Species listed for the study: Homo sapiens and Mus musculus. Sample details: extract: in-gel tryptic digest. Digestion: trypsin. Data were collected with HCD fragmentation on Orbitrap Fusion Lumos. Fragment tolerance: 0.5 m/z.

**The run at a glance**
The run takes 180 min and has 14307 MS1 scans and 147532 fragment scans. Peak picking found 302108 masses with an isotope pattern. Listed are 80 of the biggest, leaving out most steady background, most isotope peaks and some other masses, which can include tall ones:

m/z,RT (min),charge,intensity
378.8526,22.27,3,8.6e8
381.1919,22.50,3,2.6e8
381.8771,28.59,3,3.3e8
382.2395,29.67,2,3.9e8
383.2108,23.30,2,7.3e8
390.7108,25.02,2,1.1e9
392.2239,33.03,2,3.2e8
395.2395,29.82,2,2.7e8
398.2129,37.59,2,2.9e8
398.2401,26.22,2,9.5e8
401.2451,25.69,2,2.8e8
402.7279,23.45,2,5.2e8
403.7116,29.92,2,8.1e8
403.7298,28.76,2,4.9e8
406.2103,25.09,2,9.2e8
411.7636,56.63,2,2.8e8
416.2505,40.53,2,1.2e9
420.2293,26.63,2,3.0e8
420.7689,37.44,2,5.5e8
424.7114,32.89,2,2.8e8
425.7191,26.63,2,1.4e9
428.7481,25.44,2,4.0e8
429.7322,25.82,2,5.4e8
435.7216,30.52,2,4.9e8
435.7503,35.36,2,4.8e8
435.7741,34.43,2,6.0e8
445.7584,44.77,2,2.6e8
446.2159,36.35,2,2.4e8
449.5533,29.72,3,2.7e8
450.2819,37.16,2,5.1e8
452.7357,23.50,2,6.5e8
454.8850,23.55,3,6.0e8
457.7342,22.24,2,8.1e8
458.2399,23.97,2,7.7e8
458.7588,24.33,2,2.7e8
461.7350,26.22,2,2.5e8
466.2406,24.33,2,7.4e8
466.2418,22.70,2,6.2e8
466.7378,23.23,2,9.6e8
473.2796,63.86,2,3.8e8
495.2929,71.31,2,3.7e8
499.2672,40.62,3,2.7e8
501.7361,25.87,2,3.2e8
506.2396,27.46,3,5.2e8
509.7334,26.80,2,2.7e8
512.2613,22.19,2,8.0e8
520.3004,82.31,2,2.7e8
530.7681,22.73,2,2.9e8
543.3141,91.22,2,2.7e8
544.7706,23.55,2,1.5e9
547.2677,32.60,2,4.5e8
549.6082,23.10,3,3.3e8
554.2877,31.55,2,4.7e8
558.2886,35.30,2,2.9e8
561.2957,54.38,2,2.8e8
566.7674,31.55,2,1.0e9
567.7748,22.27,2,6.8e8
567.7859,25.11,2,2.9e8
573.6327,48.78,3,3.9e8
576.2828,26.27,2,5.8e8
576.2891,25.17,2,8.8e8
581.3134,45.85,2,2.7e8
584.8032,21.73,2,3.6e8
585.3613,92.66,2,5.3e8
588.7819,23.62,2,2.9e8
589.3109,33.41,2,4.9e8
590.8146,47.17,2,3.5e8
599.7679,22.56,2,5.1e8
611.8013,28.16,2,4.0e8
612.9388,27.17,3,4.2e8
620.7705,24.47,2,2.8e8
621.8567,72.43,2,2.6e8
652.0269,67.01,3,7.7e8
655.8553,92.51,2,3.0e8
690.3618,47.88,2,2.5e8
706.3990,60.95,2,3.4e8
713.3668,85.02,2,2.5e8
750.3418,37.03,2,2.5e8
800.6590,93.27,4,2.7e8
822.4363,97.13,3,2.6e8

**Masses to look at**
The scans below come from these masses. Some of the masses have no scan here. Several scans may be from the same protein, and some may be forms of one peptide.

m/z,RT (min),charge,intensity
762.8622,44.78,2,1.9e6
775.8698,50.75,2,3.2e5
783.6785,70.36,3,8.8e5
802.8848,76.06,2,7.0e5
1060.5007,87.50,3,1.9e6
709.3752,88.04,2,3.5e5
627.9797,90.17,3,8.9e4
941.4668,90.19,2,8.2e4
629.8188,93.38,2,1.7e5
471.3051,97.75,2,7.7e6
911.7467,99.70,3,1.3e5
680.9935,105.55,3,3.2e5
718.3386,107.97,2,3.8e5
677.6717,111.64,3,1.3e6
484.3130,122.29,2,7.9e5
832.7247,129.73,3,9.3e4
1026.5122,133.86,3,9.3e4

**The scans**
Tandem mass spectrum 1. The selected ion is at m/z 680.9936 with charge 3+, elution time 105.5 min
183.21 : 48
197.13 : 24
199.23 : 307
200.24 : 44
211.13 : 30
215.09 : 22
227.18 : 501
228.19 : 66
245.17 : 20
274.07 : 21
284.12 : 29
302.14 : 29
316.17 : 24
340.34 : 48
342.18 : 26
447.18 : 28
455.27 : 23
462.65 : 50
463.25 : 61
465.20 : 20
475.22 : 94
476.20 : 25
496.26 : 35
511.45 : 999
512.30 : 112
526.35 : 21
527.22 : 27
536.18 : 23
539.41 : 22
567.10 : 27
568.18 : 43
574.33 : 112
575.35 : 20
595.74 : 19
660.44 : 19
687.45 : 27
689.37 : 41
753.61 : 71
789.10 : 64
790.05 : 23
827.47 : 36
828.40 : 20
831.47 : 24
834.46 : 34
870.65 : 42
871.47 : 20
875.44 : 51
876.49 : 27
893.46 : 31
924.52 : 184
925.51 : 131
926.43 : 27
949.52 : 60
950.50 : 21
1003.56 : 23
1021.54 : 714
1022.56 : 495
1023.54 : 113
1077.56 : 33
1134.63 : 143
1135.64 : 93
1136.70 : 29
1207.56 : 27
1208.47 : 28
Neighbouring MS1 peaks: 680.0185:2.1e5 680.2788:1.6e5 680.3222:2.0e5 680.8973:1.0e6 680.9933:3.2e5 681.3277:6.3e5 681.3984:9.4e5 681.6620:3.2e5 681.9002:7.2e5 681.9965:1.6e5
Peptide call: [Acetyl]-DGSYAWEIKDFLVGQDR - probable, 85%
Fragment matches: [(475.22, "y4"), (574.33, "y5"), (687.45, "y6"), (834.46, "y7"), (949.52, "y8"), (1077.56, "y9"), (539.41, "y9^2"), (753.61, "y12^2"), (789.10, "y13^2"), (870.65, "y14^2"), (215.09, "b2"), (302.14, "b3"), (465.20, "b4"), (536.18, "b5"), (1207.56, "b10"), (197.13, "b2-H2O"), (284.12, "b3-H2O"), (447.18, "b4-H2O"), (274.07, "a3"), (476.20, "y4+i"), (575.35, "y5+i"), (950.50, "y8+i")]

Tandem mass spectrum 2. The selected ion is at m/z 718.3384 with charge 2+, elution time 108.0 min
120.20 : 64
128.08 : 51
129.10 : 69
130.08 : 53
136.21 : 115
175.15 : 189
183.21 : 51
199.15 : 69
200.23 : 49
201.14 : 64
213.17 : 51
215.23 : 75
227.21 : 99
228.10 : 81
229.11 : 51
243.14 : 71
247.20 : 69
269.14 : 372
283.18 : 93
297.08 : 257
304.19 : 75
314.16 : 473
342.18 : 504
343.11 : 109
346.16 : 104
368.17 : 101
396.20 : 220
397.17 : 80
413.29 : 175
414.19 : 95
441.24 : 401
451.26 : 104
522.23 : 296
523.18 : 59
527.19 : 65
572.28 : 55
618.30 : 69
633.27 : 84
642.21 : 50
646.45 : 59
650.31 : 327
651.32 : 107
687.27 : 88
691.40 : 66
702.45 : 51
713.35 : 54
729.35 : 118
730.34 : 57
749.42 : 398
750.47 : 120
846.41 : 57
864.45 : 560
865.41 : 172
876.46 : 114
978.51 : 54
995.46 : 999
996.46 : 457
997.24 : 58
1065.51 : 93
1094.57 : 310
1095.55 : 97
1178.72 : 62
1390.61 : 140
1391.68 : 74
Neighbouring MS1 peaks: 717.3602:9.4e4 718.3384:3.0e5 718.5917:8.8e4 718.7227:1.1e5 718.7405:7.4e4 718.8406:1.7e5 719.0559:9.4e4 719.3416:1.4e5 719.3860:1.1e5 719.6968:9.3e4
Peptide call: C[Nethylmaleimide]LVMDVQAFER - confident, 99%
Fragment matches: [(175.15, "y1"), (304.19, "y2"), (451.26, "y3"), (522.23, "y4"), (650.31, "y5"), (749.42, "y6"), (864.45, "y7"), (995.46, "y8"), (1094.57, "y9"), (342.18, "b2"), (441.24, "b3"), (572.28, "b4"), (687.27, "b5"), (633.27, "y5-NH3"), (846.41, "y7-H2O"), (978.51, "y8-NH3"), (201.14, "a1"), (314.16, "a2"), (413.29, "a3"), (120.20, "immonium F"), (523.18, "y4+i"), (651.32, "y5+i"), (750.47, "y6+i"), (865.41, "y7+i"), (996.46, "y8+i"), (1095.55, "y9+i")]

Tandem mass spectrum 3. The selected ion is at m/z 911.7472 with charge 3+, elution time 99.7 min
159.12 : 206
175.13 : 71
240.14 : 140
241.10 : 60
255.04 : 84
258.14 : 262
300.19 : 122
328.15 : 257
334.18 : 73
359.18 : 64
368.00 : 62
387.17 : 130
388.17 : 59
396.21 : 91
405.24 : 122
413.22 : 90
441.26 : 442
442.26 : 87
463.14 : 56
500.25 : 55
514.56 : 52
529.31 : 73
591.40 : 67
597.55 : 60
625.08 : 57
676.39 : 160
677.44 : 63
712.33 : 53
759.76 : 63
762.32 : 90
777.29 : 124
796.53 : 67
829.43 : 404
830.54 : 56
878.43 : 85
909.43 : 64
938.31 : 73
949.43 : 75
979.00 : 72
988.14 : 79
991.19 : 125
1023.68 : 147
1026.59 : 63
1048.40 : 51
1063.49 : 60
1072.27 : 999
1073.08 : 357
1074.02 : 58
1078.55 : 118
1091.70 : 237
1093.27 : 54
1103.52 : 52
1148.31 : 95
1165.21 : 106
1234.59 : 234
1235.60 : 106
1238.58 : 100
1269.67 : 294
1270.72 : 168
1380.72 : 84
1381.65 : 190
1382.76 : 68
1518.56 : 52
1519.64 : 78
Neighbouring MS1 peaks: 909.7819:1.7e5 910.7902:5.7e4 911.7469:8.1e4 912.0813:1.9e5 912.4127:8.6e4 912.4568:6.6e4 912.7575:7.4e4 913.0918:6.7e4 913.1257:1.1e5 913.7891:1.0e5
Peptide call: EQFWPAVC[Nethylmaleimide]EHFGVEATGEESSIR - confident, 99%
Fragment matches: [(175.13, "y1"), (777.29, "y7"), (878.43, "y8"), (949.43, "y9"), (1078.55, "y10"), (1234.59, "y12"), (1381.65, "y13"), (759.76, "y14^2"), (938.31, "y16^2"), (988.14, "y17^2"), (1023.68, "y18^2"), (1165.21, "y20^2"), (1238.58, "y21^2"), (258.14, "b2"), (405.24, "b3"), (240.14, "b2-H2O"), (387.17, "b3-H2O"), (1072.27, "y19^2 or b18^2"), (159.12, "immonium W"), (1235.60, "y12+i"), (1382.76, "y13+i")]

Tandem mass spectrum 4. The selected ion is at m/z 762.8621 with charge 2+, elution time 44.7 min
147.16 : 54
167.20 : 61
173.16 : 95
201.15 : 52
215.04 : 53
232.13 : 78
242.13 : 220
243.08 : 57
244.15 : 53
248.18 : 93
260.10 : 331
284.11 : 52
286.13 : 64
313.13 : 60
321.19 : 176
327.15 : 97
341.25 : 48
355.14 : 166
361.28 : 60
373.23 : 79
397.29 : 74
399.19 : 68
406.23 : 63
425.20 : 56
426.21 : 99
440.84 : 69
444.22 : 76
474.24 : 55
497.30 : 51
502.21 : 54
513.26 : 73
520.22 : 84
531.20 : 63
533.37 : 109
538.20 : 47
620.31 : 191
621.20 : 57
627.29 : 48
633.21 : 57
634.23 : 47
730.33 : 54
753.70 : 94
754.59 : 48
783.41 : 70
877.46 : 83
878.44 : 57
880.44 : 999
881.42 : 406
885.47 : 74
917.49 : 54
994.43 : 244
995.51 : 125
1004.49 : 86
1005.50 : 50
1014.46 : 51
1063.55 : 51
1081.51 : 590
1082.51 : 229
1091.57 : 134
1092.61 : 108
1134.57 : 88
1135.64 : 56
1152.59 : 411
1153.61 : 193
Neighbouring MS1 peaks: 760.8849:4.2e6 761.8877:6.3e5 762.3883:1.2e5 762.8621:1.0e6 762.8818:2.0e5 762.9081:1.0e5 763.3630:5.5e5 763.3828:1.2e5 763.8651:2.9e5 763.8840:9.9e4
Peptide call: DGSLASNPYSGDLTK - confident, 99%
Fragment matches: [(147.16, "y1"), (248.18, "y2"), (361.28, "y3"), (533.37, "y5"), (620.31, "y6"), (783.41, "y7"), (880.44, "y8"), (440.84, "y8^2"), (994.43, "y9"), (1081.51, "y10"), (1152.59, "y11"), (173.16, "b2"), (260.10, "b3"), (373.23, "b4"), (444.22, "b5"), (531.20, "b6"), (1063.55, "y10-H2O"), (1134.57, "y11-H2O"), (242.13, "b3-H2O"), (355.14, "b4-H2O"), (426.21, "b5-H2O"), (513.26, "b6-H2O"), (627.29, "b7-H2O"), (232.13, "a3"), (753.70, "p-H2O^2"), (621.20, "y6+i"), (881.42, "y8+i"), (995.51, "y9+i"), (1082.51, "y10+i"), (1135.64, "y11-H2O+i"), (1153.61, "y11+i")]

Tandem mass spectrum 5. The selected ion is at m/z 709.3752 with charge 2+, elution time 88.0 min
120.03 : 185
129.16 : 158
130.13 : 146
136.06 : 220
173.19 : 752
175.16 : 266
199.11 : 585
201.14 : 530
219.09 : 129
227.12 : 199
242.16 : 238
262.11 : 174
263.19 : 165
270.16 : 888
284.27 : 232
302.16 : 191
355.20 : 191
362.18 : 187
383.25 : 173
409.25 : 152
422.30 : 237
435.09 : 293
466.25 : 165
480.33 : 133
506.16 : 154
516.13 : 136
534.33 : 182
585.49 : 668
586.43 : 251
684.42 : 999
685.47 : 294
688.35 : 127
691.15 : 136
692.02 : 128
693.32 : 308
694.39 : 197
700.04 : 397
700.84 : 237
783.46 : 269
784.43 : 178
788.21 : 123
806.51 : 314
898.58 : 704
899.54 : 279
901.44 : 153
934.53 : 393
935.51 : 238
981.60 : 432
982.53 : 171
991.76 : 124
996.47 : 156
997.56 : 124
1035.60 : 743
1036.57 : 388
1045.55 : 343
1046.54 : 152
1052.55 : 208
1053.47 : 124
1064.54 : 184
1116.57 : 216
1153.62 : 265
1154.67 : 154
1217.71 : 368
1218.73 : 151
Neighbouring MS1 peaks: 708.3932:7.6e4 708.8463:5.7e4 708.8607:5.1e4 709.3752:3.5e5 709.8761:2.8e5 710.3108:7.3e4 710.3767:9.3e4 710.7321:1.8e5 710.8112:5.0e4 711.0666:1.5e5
Peptide call: [Delta:H(2)C(2)]-DGALTQLNVAFSR - probable, 85%
Fragment matches: [(175.16, "y1"), (262.11, "y2"), (409.25, "y3"), (480.33, "y4"), (693.32, "y6"), (806.51, "y7"), (934.53, "y8"), (1035.60, "y9"), (199.11, "b2"), (270.16, "b3"), (383.25, "b4"), (466.25, "b5-H2O"), (242.16, "a3"), (355.20, "a4"), (700.04, "p-H2O^2"), (120.03, "immonium F"), (935.51, "y8+i"), (1036.57, "y9+i")]

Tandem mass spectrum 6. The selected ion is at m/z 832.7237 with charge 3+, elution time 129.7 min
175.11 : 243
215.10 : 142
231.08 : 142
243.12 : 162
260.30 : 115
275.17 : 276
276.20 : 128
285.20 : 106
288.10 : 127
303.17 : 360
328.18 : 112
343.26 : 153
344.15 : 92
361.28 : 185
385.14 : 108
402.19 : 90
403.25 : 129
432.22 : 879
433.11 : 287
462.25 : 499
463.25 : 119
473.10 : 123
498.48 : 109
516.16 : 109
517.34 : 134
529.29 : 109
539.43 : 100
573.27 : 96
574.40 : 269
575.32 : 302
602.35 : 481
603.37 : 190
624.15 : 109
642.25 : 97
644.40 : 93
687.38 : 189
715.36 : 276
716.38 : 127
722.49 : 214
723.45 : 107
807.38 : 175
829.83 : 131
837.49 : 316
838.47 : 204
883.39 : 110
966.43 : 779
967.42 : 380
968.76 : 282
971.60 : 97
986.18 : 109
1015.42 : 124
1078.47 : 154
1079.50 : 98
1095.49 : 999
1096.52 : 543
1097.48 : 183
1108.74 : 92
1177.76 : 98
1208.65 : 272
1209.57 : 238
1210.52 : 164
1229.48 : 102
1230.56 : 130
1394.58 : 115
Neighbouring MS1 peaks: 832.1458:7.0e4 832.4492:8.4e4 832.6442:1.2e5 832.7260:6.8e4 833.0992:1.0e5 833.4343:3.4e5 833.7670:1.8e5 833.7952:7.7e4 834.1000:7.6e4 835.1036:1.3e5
Peptide call: [Acetyl]-IFELGLGDDDGNLEEDFITWR - probable, 85%
Fragment matches: [(175.11, "y1"), (361.28, "y2"), (462.25, "y3"), (575.32, "y4"), (722.49, "y5"), (837.49, "y6"), (966.43, "y7"), (1095.49, "y8"), (1208.65, "y9"), (303.17, "b2"), (432.22, "b3"), (602.35, "b5"), (715.36, "b6"), (343.26, "y2-H2O"), (1078.47, "y8-NH3"), (285.20, "b2-H2O"), (275.17, "a2"), (517.34, "a4"), (687.38, "a6"), (433.11, "b3+i"), (463.25, "y3+i"), (603.37, "b5+i"), (716.38, "b6+i"), (723.45, "y5+i"), (838.47, "y6+i"), (967.42, "y7+i"), (1079.50, "y8-NH3+i"), (1096.52, "y8+i"), (1209.57, "y9+i")]

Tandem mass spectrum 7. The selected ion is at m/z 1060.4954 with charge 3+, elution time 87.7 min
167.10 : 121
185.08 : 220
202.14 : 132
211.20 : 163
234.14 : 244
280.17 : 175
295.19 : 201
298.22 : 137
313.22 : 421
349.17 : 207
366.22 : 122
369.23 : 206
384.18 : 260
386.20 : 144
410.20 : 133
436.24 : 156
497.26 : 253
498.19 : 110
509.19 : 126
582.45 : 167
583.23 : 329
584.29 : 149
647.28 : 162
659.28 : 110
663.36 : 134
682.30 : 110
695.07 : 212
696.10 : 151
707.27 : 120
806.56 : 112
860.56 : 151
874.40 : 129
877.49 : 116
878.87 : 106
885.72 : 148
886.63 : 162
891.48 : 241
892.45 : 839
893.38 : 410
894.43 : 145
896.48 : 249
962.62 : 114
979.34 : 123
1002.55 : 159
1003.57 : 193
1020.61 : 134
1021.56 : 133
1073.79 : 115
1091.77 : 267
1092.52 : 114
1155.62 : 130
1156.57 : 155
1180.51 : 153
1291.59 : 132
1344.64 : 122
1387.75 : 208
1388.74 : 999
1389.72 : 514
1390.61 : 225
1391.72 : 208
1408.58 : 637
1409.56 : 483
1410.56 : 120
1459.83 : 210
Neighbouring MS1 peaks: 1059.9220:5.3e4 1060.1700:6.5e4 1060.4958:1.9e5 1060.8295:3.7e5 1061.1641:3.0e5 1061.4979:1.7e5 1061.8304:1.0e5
Peptide call: TPSTM[Oxidation]ENDSSNLDPSQAPSLAQPLVFSN[Deamidated]SK - confident, 98%
Fragment matches: [(234.14, "y2"), (349.17, "y3"), (436.24, "y4"), (583.23, "y5"), (682.30, "y6"), (892.45, "y8"), (1020.61, "y9"), (1291.59, "y12"), (1388.74, "y13"), (695.07, "y13^2"), (1459.83, "y14"), (886.63, "y17^2"), (663.36, "b6"), (979.34, "b9"), (1180.51, "b11"), (1408.58, "b13"), (896.48, "b17^2"), (1002.55, "y9-H2O"), (877.49, "y17-H2O^2"), (369.23, "b4-H2O"), (874.40, "b8-H2O or y8-H2O"), (584.29, "y5+i"), (893.38, "y8+i"), (1389.72, "y13+i"), (1409.56, "b13+i")]

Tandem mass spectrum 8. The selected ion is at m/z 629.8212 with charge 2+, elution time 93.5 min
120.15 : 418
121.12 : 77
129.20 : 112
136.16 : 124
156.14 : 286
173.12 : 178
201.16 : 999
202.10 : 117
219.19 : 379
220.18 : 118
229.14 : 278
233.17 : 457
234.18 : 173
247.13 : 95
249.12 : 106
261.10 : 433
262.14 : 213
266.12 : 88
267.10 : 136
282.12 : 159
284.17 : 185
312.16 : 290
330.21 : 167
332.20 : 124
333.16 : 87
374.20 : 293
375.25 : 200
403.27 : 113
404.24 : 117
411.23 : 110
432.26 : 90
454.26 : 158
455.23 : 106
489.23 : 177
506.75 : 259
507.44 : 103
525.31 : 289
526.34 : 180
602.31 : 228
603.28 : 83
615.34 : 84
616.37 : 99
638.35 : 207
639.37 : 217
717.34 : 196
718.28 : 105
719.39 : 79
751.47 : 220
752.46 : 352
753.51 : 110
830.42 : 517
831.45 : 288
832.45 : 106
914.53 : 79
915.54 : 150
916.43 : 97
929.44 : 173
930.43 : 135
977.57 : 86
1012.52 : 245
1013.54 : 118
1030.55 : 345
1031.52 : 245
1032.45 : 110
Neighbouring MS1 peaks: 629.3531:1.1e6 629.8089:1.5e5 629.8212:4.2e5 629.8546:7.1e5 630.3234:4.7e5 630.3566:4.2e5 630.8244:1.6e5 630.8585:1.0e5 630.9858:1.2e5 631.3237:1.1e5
Peptide call: DITVLDLGC[Nethylmaleimide]GK - confident, 99%
Fragment matches: [(432.26, "y3"), (489.23, "y4"), (602.31, "y5"), (717.34, "y6"), (830.42, "y7"), (929.44, "y8"), (1030.55, "y9"), (229.14, "b2"), (330.21, "b3"), (129.20, "y1-H2O"), (1012.52, "y9-H2O"), (312.16, "b3-H2O"), (411.23, "b4-H2O"), (639.37, "b6-H2O"), (752.46, "b7-H2O"), (201.16, "a2"), (603.28, "y5+i"), (718.28, "y6+i"), (753.51, "b7-H2O+i"), (831.45, "y7+i"), (1031.52, "y9+i")]

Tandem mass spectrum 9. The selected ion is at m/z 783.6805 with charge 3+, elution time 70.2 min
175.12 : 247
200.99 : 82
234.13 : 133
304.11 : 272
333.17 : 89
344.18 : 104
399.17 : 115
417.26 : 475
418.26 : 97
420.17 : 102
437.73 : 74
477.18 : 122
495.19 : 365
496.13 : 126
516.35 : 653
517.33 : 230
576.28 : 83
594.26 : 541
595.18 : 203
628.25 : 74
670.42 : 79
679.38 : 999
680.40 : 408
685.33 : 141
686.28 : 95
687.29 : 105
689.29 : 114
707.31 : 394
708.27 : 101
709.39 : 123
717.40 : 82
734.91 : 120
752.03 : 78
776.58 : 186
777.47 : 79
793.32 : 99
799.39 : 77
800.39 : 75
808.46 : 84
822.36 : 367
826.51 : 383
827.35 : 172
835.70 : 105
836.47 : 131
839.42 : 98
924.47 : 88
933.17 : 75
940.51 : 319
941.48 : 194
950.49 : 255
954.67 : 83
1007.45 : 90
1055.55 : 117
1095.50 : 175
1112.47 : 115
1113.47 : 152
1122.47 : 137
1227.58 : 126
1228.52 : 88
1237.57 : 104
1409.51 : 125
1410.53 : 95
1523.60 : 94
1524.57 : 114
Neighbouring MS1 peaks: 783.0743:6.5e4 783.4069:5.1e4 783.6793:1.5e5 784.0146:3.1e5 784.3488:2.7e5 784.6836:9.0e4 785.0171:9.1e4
Peptide call: [Acetyl]-ADEHVIDQGDDGDNFYVIER - likely, 70%
Fragment matches: [(175.12, "y1"), (304.11, "y2"), (417.26, "y3"), (516.35, "y4"), (679.38, "y5"), (826.51, "y6"), (940.51, "y7"), (1055.55, "y8"), (1112.47, "y9"), (1227.58, "y10"), (495.19, "b4"), (594.26, "b5"), (707.31, "b6"), (822.36, "b7"), (950.49, "b8"), (1007.45, "b9"), (1122.47, "b10"), (1237.57, "b11"), (1409.51, "b13"), (1523.60, "b14"), (835.70, "b15^2"), (399.17, "y3-H2O"), (808.46, "y6-H2O"), (1095.50, "y9-NH3"), (477.18, "b4-H2O"), (576.28, "b5-H2O"), (689.29, "b6-H2O"), (418.26, "y3+i"), (496.13, "b4+i"), (517.33, "y4+i"), (595.18, "b5+i"), (680.40, "y5+i"), (708.27, "b6+i"), (827.35, "y6+i"), (941.48, "y7+i"), (1228.52, "y10+i"), (1410.53, "b13+i")]

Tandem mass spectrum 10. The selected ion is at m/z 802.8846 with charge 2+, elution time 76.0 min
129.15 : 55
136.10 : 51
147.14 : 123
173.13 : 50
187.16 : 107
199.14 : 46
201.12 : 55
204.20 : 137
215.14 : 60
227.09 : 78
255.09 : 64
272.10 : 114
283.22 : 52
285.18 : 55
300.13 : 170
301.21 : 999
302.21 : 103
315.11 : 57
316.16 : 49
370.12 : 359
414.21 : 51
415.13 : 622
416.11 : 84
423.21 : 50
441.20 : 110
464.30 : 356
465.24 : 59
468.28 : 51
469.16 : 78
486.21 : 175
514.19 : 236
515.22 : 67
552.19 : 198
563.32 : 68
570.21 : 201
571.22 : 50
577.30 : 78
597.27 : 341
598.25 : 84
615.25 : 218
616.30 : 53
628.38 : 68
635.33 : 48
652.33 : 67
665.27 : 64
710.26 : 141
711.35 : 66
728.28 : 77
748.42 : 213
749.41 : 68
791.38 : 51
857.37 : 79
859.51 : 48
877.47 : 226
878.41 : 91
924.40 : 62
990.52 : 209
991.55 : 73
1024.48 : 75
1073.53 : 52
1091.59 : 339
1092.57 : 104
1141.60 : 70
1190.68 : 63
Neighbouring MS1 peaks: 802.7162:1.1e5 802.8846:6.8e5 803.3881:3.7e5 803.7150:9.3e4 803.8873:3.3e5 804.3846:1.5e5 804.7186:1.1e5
Peptide call: C[Nethylmaleimide]ADVTLEGQVYPGK - confident, 99%
Fragment matches: [(147.14, "y1"), (204.20, "y2"), (301.21, "y3"), (464.30, "y4"), (563.32, "y5"), (748.42, "y7"), (877.47, "y8"), (990.52, "y9"), (1091.59, "y10"), (1190.68, "y11"), (300.13, "b2"), (415.13, "b3"), (514.19, "b4"), (615.25, "b5"), (728.28, "b6"), (857.37, "b7"), (1141.60, "b10"), (129.15, "y1-H2O"), (187.16, "y2-NH3"), (283.22, "y3-H2O"), (859.51, "y8-H2O"), (1073.53, "y10-H2O"), (597.27, "b5-H2O"), (710.26, "b6-H2O"), (1024.48, "b9-H2O"), (201.12, "a1"), (272.10, "a2"), (486.21, "a4"), (136.10, "immonium Y"), (416.11, "b3+i"), (465.24, "y4+i"), (515.22, "b4+i"), (598.25, "b5-H2O+i"), (616.30, "b5+i"), (749.41, "y7+i"), (878.41, "y8+i"), (991.55, "y9+i"), (1092.57, "y10+i")]

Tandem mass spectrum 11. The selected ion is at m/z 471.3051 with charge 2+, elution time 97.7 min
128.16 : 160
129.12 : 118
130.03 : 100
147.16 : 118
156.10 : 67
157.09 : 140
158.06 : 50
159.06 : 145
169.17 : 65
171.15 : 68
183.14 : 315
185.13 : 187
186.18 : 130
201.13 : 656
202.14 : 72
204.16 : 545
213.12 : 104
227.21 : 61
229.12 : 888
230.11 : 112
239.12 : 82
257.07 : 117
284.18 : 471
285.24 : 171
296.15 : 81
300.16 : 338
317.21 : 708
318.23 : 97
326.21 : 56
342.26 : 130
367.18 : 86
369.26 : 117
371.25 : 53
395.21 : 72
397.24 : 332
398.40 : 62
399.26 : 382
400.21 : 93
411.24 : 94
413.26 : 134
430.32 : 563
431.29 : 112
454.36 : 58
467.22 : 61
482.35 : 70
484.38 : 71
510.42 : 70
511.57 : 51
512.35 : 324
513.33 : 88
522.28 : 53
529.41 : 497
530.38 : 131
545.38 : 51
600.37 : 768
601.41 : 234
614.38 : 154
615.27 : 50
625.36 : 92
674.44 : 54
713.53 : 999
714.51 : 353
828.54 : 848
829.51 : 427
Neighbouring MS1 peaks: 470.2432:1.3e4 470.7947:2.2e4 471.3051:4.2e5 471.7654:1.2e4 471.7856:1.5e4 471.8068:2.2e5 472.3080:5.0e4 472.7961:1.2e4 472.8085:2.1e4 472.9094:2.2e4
Peptide call: IDLAVLLGK - confident, 99%
Fragment matches: [(147.16, "y1"), (204.16, "y2"), (317.21, "y3"), (430.32, "y4"), (529.41, "y5"), (600.37, "y6"), (713.53, "y7"), (828.54, "y8"), (229.12, "b2"), (342.26, "b3"), (413.26, "b4"), (512.35, "b5"), (625.36, "b6"), (395.21, "b4-H2O"), (201.13, "a2"), (484.38, "a5"), (431.29, "y4+i"), (513.33, "b5+i"), (530.38, "y5+i"), (601.41, "y6+i"), (714.51, "y7+i"), (829.51, "y8+i")]

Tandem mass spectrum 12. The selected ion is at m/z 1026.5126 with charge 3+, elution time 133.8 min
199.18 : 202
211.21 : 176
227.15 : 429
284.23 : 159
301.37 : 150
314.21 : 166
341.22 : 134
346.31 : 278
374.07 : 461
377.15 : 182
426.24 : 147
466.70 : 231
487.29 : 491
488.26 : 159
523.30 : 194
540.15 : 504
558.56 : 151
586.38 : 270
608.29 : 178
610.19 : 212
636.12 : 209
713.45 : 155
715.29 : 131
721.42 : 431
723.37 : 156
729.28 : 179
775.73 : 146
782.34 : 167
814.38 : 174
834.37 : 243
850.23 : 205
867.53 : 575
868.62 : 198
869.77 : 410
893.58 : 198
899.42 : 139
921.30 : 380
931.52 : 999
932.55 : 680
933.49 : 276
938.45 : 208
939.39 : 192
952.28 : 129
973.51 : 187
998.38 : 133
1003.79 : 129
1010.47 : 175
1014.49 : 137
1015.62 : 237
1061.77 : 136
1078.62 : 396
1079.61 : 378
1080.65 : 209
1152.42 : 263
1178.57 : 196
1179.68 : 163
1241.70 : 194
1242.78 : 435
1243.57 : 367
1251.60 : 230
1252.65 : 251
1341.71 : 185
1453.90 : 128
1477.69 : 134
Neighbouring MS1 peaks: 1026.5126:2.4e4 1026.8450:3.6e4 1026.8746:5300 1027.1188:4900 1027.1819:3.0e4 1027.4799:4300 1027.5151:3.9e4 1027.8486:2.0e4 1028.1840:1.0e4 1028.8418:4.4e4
Peptide call: YDFNLEGVVDVPEFLVYFPLLNEM[Oxidation]AK - confident, 99%
Fragment matches: [(608.29, "y5"), (721.42, "y6"), (834.37, "y7"), (931.52, "y8"), (1078.62, "y9"), (1241.70, "y10"), (1453.90, "y12"), (426.24, "b3"), (540.15, "b4"), (782.34, "b6"), (938.45, "b8"), (1152.42, "b10"), (1251.60, "b11"), (1477.69, "b13"), (869.77, "b15^2"), (932.55, "y8+i")]

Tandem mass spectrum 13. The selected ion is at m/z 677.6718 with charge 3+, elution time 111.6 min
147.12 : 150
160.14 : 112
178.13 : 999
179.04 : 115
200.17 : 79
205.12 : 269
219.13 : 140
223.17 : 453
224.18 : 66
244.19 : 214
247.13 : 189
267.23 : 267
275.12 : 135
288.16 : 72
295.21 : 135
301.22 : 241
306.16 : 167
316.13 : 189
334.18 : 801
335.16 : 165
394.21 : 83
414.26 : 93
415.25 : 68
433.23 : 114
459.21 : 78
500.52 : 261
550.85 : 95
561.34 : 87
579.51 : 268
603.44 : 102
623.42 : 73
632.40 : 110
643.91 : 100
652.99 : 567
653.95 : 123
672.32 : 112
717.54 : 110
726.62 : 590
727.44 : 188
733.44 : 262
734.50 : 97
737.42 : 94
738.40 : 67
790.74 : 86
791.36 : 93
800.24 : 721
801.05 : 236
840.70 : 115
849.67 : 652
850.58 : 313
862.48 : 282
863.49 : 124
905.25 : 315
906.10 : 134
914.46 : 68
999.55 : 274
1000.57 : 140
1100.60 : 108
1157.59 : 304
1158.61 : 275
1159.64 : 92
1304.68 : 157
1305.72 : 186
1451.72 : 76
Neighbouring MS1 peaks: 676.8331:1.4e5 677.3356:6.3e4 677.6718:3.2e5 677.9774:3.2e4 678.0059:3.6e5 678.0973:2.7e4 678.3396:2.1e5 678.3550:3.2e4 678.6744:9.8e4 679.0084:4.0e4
Peptide call: no peptide assigned

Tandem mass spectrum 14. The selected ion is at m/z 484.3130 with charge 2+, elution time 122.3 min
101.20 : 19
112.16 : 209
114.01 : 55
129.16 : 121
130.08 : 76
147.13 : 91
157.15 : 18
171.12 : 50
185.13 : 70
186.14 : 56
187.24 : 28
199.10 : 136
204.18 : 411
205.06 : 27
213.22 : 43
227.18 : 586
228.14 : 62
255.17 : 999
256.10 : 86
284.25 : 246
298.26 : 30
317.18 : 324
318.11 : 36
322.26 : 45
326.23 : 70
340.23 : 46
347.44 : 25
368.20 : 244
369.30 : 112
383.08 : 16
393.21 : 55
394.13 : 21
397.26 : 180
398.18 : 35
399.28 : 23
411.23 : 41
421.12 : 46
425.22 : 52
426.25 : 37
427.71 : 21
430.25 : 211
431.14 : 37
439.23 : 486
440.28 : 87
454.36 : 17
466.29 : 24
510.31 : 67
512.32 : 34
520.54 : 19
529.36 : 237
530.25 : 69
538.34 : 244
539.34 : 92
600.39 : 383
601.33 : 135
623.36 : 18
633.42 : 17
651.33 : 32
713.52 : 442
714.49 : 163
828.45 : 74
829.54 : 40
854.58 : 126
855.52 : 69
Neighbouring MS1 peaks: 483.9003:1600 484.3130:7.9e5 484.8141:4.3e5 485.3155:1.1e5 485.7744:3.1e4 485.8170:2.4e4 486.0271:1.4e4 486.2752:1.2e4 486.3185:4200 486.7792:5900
Relative to scan 11, this peptide measures about 26.02 Da heavier. Recurring here: that scan's y1, y2, y3, y4, y5, y6, y7 and y8. Moved by the same mass: that scan's b2 to 255.17, b3 to 368.20, b4 to 439.23, b5 to 538.34, b6 to 651.33.
Peptide call: [Delta:H(2)C(2)]-IDLAVLLGK - likely, 75%
Fragment matches: [(147.13, "y1"), (204.18, "y2"), (317.18, "y3"), (430.25, "y4"), (529.36, "y5"), (600.39, "y6"), (713.52, "y7"), (828.45, "y8"), (255.17, "b2"), (368.20, "b3"), (439.23, "b4"), (538.34, "b5"), (651.33, "b6"), (129.16, "y1-H2O"), (512.32, "y5-NH3"), (633.42, "b6-H2O"), (112.16, "a1"), (227.18, "a2"), (340.23, "a3"), (411.23, "a4"), (510.31, "a5"), (431.14, "y4+i"), (440.28, "b4+i"), (530.25, "y5+i"), (539.34, "b5+i"), (601.33, "y6+i"), (714.49, "y7+i"), (829.54, "y8+i")]

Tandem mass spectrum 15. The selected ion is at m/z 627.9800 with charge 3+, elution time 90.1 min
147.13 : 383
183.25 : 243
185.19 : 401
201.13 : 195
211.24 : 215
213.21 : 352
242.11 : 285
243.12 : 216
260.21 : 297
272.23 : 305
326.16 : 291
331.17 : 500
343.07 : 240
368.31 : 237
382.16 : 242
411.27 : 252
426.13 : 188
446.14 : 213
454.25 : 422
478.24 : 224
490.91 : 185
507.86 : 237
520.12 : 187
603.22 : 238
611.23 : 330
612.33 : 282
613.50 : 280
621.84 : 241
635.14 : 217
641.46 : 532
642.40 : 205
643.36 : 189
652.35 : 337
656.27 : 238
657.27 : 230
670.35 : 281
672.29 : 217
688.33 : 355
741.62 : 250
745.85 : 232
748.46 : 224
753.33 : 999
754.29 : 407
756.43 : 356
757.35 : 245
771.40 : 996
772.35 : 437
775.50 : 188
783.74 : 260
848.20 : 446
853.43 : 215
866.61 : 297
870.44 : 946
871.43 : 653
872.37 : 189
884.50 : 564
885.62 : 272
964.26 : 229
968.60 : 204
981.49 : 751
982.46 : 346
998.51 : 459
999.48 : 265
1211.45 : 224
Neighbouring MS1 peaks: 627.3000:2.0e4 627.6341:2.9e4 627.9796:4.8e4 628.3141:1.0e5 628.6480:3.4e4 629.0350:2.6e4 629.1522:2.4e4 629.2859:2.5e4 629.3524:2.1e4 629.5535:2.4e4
Peptide call: DPLQTDTLQNDYFAIK - confident, 98%
Fragment matches: [(147.13, "y1"), (260.21, "y2"), (331.17, "y3"), (478.24, "y4"), (641.46, "y5"), (756.43, "y6"), (870.44, "y7"), (998.51, "y8"), (213.21, "b2"), (326.16, "b3"), (454.25, "b4"), (670.35, "b6"), (771.40, "b7"), (884.50, "b8"), (853.43, "y7-NH3"), (490.91, "y8-H2O^2"), (652.35, "b6-H2O"), (753.33, "b7-H2O"), (185.19, "a2"), (642.40, "y5+i"), (754.29, "b7-H2O+i"), (772.35, "b7+i"), (871.43, "y7+i"), (885.62, "b8+i"), (999.48, "y8+i")]

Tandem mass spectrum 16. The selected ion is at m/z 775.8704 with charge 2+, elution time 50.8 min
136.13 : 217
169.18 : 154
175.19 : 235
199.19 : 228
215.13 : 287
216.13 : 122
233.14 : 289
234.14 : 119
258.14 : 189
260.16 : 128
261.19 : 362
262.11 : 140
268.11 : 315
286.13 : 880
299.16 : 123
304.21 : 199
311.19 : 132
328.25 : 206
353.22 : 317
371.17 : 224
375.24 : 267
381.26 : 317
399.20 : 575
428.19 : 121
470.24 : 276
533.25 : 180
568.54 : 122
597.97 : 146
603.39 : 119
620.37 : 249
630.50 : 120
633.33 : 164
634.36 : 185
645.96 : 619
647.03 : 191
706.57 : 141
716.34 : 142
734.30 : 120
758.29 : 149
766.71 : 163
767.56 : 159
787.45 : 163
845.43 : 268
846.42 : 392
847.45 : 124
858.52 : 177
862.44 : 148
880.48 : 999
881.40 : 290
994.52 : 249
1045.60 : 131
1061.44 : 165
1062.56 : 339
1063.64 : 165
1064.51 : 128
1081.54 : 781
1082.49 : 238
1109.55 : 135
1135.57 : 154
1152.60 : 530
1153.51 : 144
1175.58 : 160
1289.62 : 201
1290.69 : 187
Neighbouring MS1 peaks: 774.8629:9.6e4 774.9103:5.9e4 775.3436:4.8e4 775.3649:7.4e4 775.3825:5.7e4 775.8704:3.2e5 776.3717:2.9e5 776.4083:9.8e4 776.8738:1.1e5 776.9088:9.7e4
Compared with scan 4, the neutral mass is about 26.02 Da heavier. Recurring here: that scan's y5, y6, y8, y9, y10 and y11. Shifted by that mass: scan 4's b2 to 199.19, b3 to 286.13, b4 to 399.20, b5 to 470.24.
Peptide call: [Delta:H(2)C(2)]-DGSLASNPYSGDLTK - probable, 85%
Fragment matches: [(533.25, "y5"), (620.37, "y6"), (880.48, "y8"), (994.52, "y9"), (1081.54, "y10"), (1152.60, "y11"), (633.33, "y12^2"), (199.19, "b2"), (286.13, "b3"), (399.20, "b4"), (470.24, "b5"), (862.44, "y8-H2O"), (1135.57, "y11-NH3"), (268.11, "b3-H2O"), (381.26, "b4-H2O"), (258.14, "a3"), (371.17, "a4"), (136.13, "immonium Y"), (881.40, "y8+i"), (1082.49, "y10+i"), (1153.51, "y11+i")]

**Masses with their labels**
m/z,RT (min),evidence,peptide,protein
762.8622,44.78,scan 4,DGSLASNPYSGDLTK,UBAP2L
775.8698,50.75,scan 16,[Delta:H(2)C(2)]-DGSLASNPYSGDLTK,UBAP2L
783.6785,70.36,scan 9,[Acetyl]-ADEHVIDQGDDGDNFYVIER (uncertain),"PRKAR2A, if the peptide is right"
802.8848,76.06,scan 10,C[Nethylmaleimide]ADVTLEGQVYPGK,MESD
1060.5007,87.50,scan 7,TPSTM[Oxidation]ENDSSNLDPSQAPSLAQPLVFSN[Deamidated]SK,UBAP2L
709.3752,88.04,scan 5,[Delta:H(2)C(2)]-DGALTQLNVAFSR,POR
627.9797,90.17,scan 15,DPLQTDTLQNDYFAIK,ETS1
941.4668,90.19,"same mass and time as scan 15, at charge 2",DPLQTDTLQNDYFAIK,ETS1
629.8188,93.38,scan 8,DITVLDLGC[Nethylmaleimide]GK,RNMT
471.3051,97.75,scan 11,IDLAVLLGK,UBAP2L
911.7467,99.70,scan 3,EQFWPAVC[Nethylmaleimide]EHFGVEATGEESSIR,POR
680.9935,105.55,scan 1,[Acetyl]-DGSYAWEIKDFLVGQDR,MESD
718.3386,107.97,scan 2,C[Nethylmaleimide]LVMDVQAFER,PRKAR2A
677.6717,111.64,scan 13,unlabelled,-
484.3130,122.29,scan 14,[Delta:H(2)C(2)]-IDLAVLLGK (uncertain),"UBAP2L, if the peptide is right"
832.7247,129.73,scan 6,[Acetyl]-IFELGLGDDDGNLEEDFITWR,POR
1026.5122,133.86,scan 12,YDFNLEGVVDVPEFLVYFPLLNEM[Oxidation]AK,RNMT

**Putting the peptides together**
- Scans 1 and 10: 2 peptides of LRP chaperone MESD (MESD, Q14696, Homo sapiens). These scans cover residues 163-193 of its 234 residues.
- Scans 3, 5 and 6: 3 peptides of NADPH--cytochrome P450 reductase (POR, P16435, Homo sapiens). These scans cover residues 200-243 and 585-597 of its 677 residues.
- Scans 4, 7, 11 and 16: 3 peptides of Ubiquitin-associated protein 2-like (UBAP2L, Q14157, Homo sapiens). These scans cover residues 282-320 and 850-864 of its 1087 residues. Scan 14 may belong here too.
- Scans 8 and 12: 2 peptides of mRNA cap guanine-N(7) methyltransferase (RNMT, O43148, Homo sapiens). These scans cover residues 198-208 and 358-383 of its 476 residues.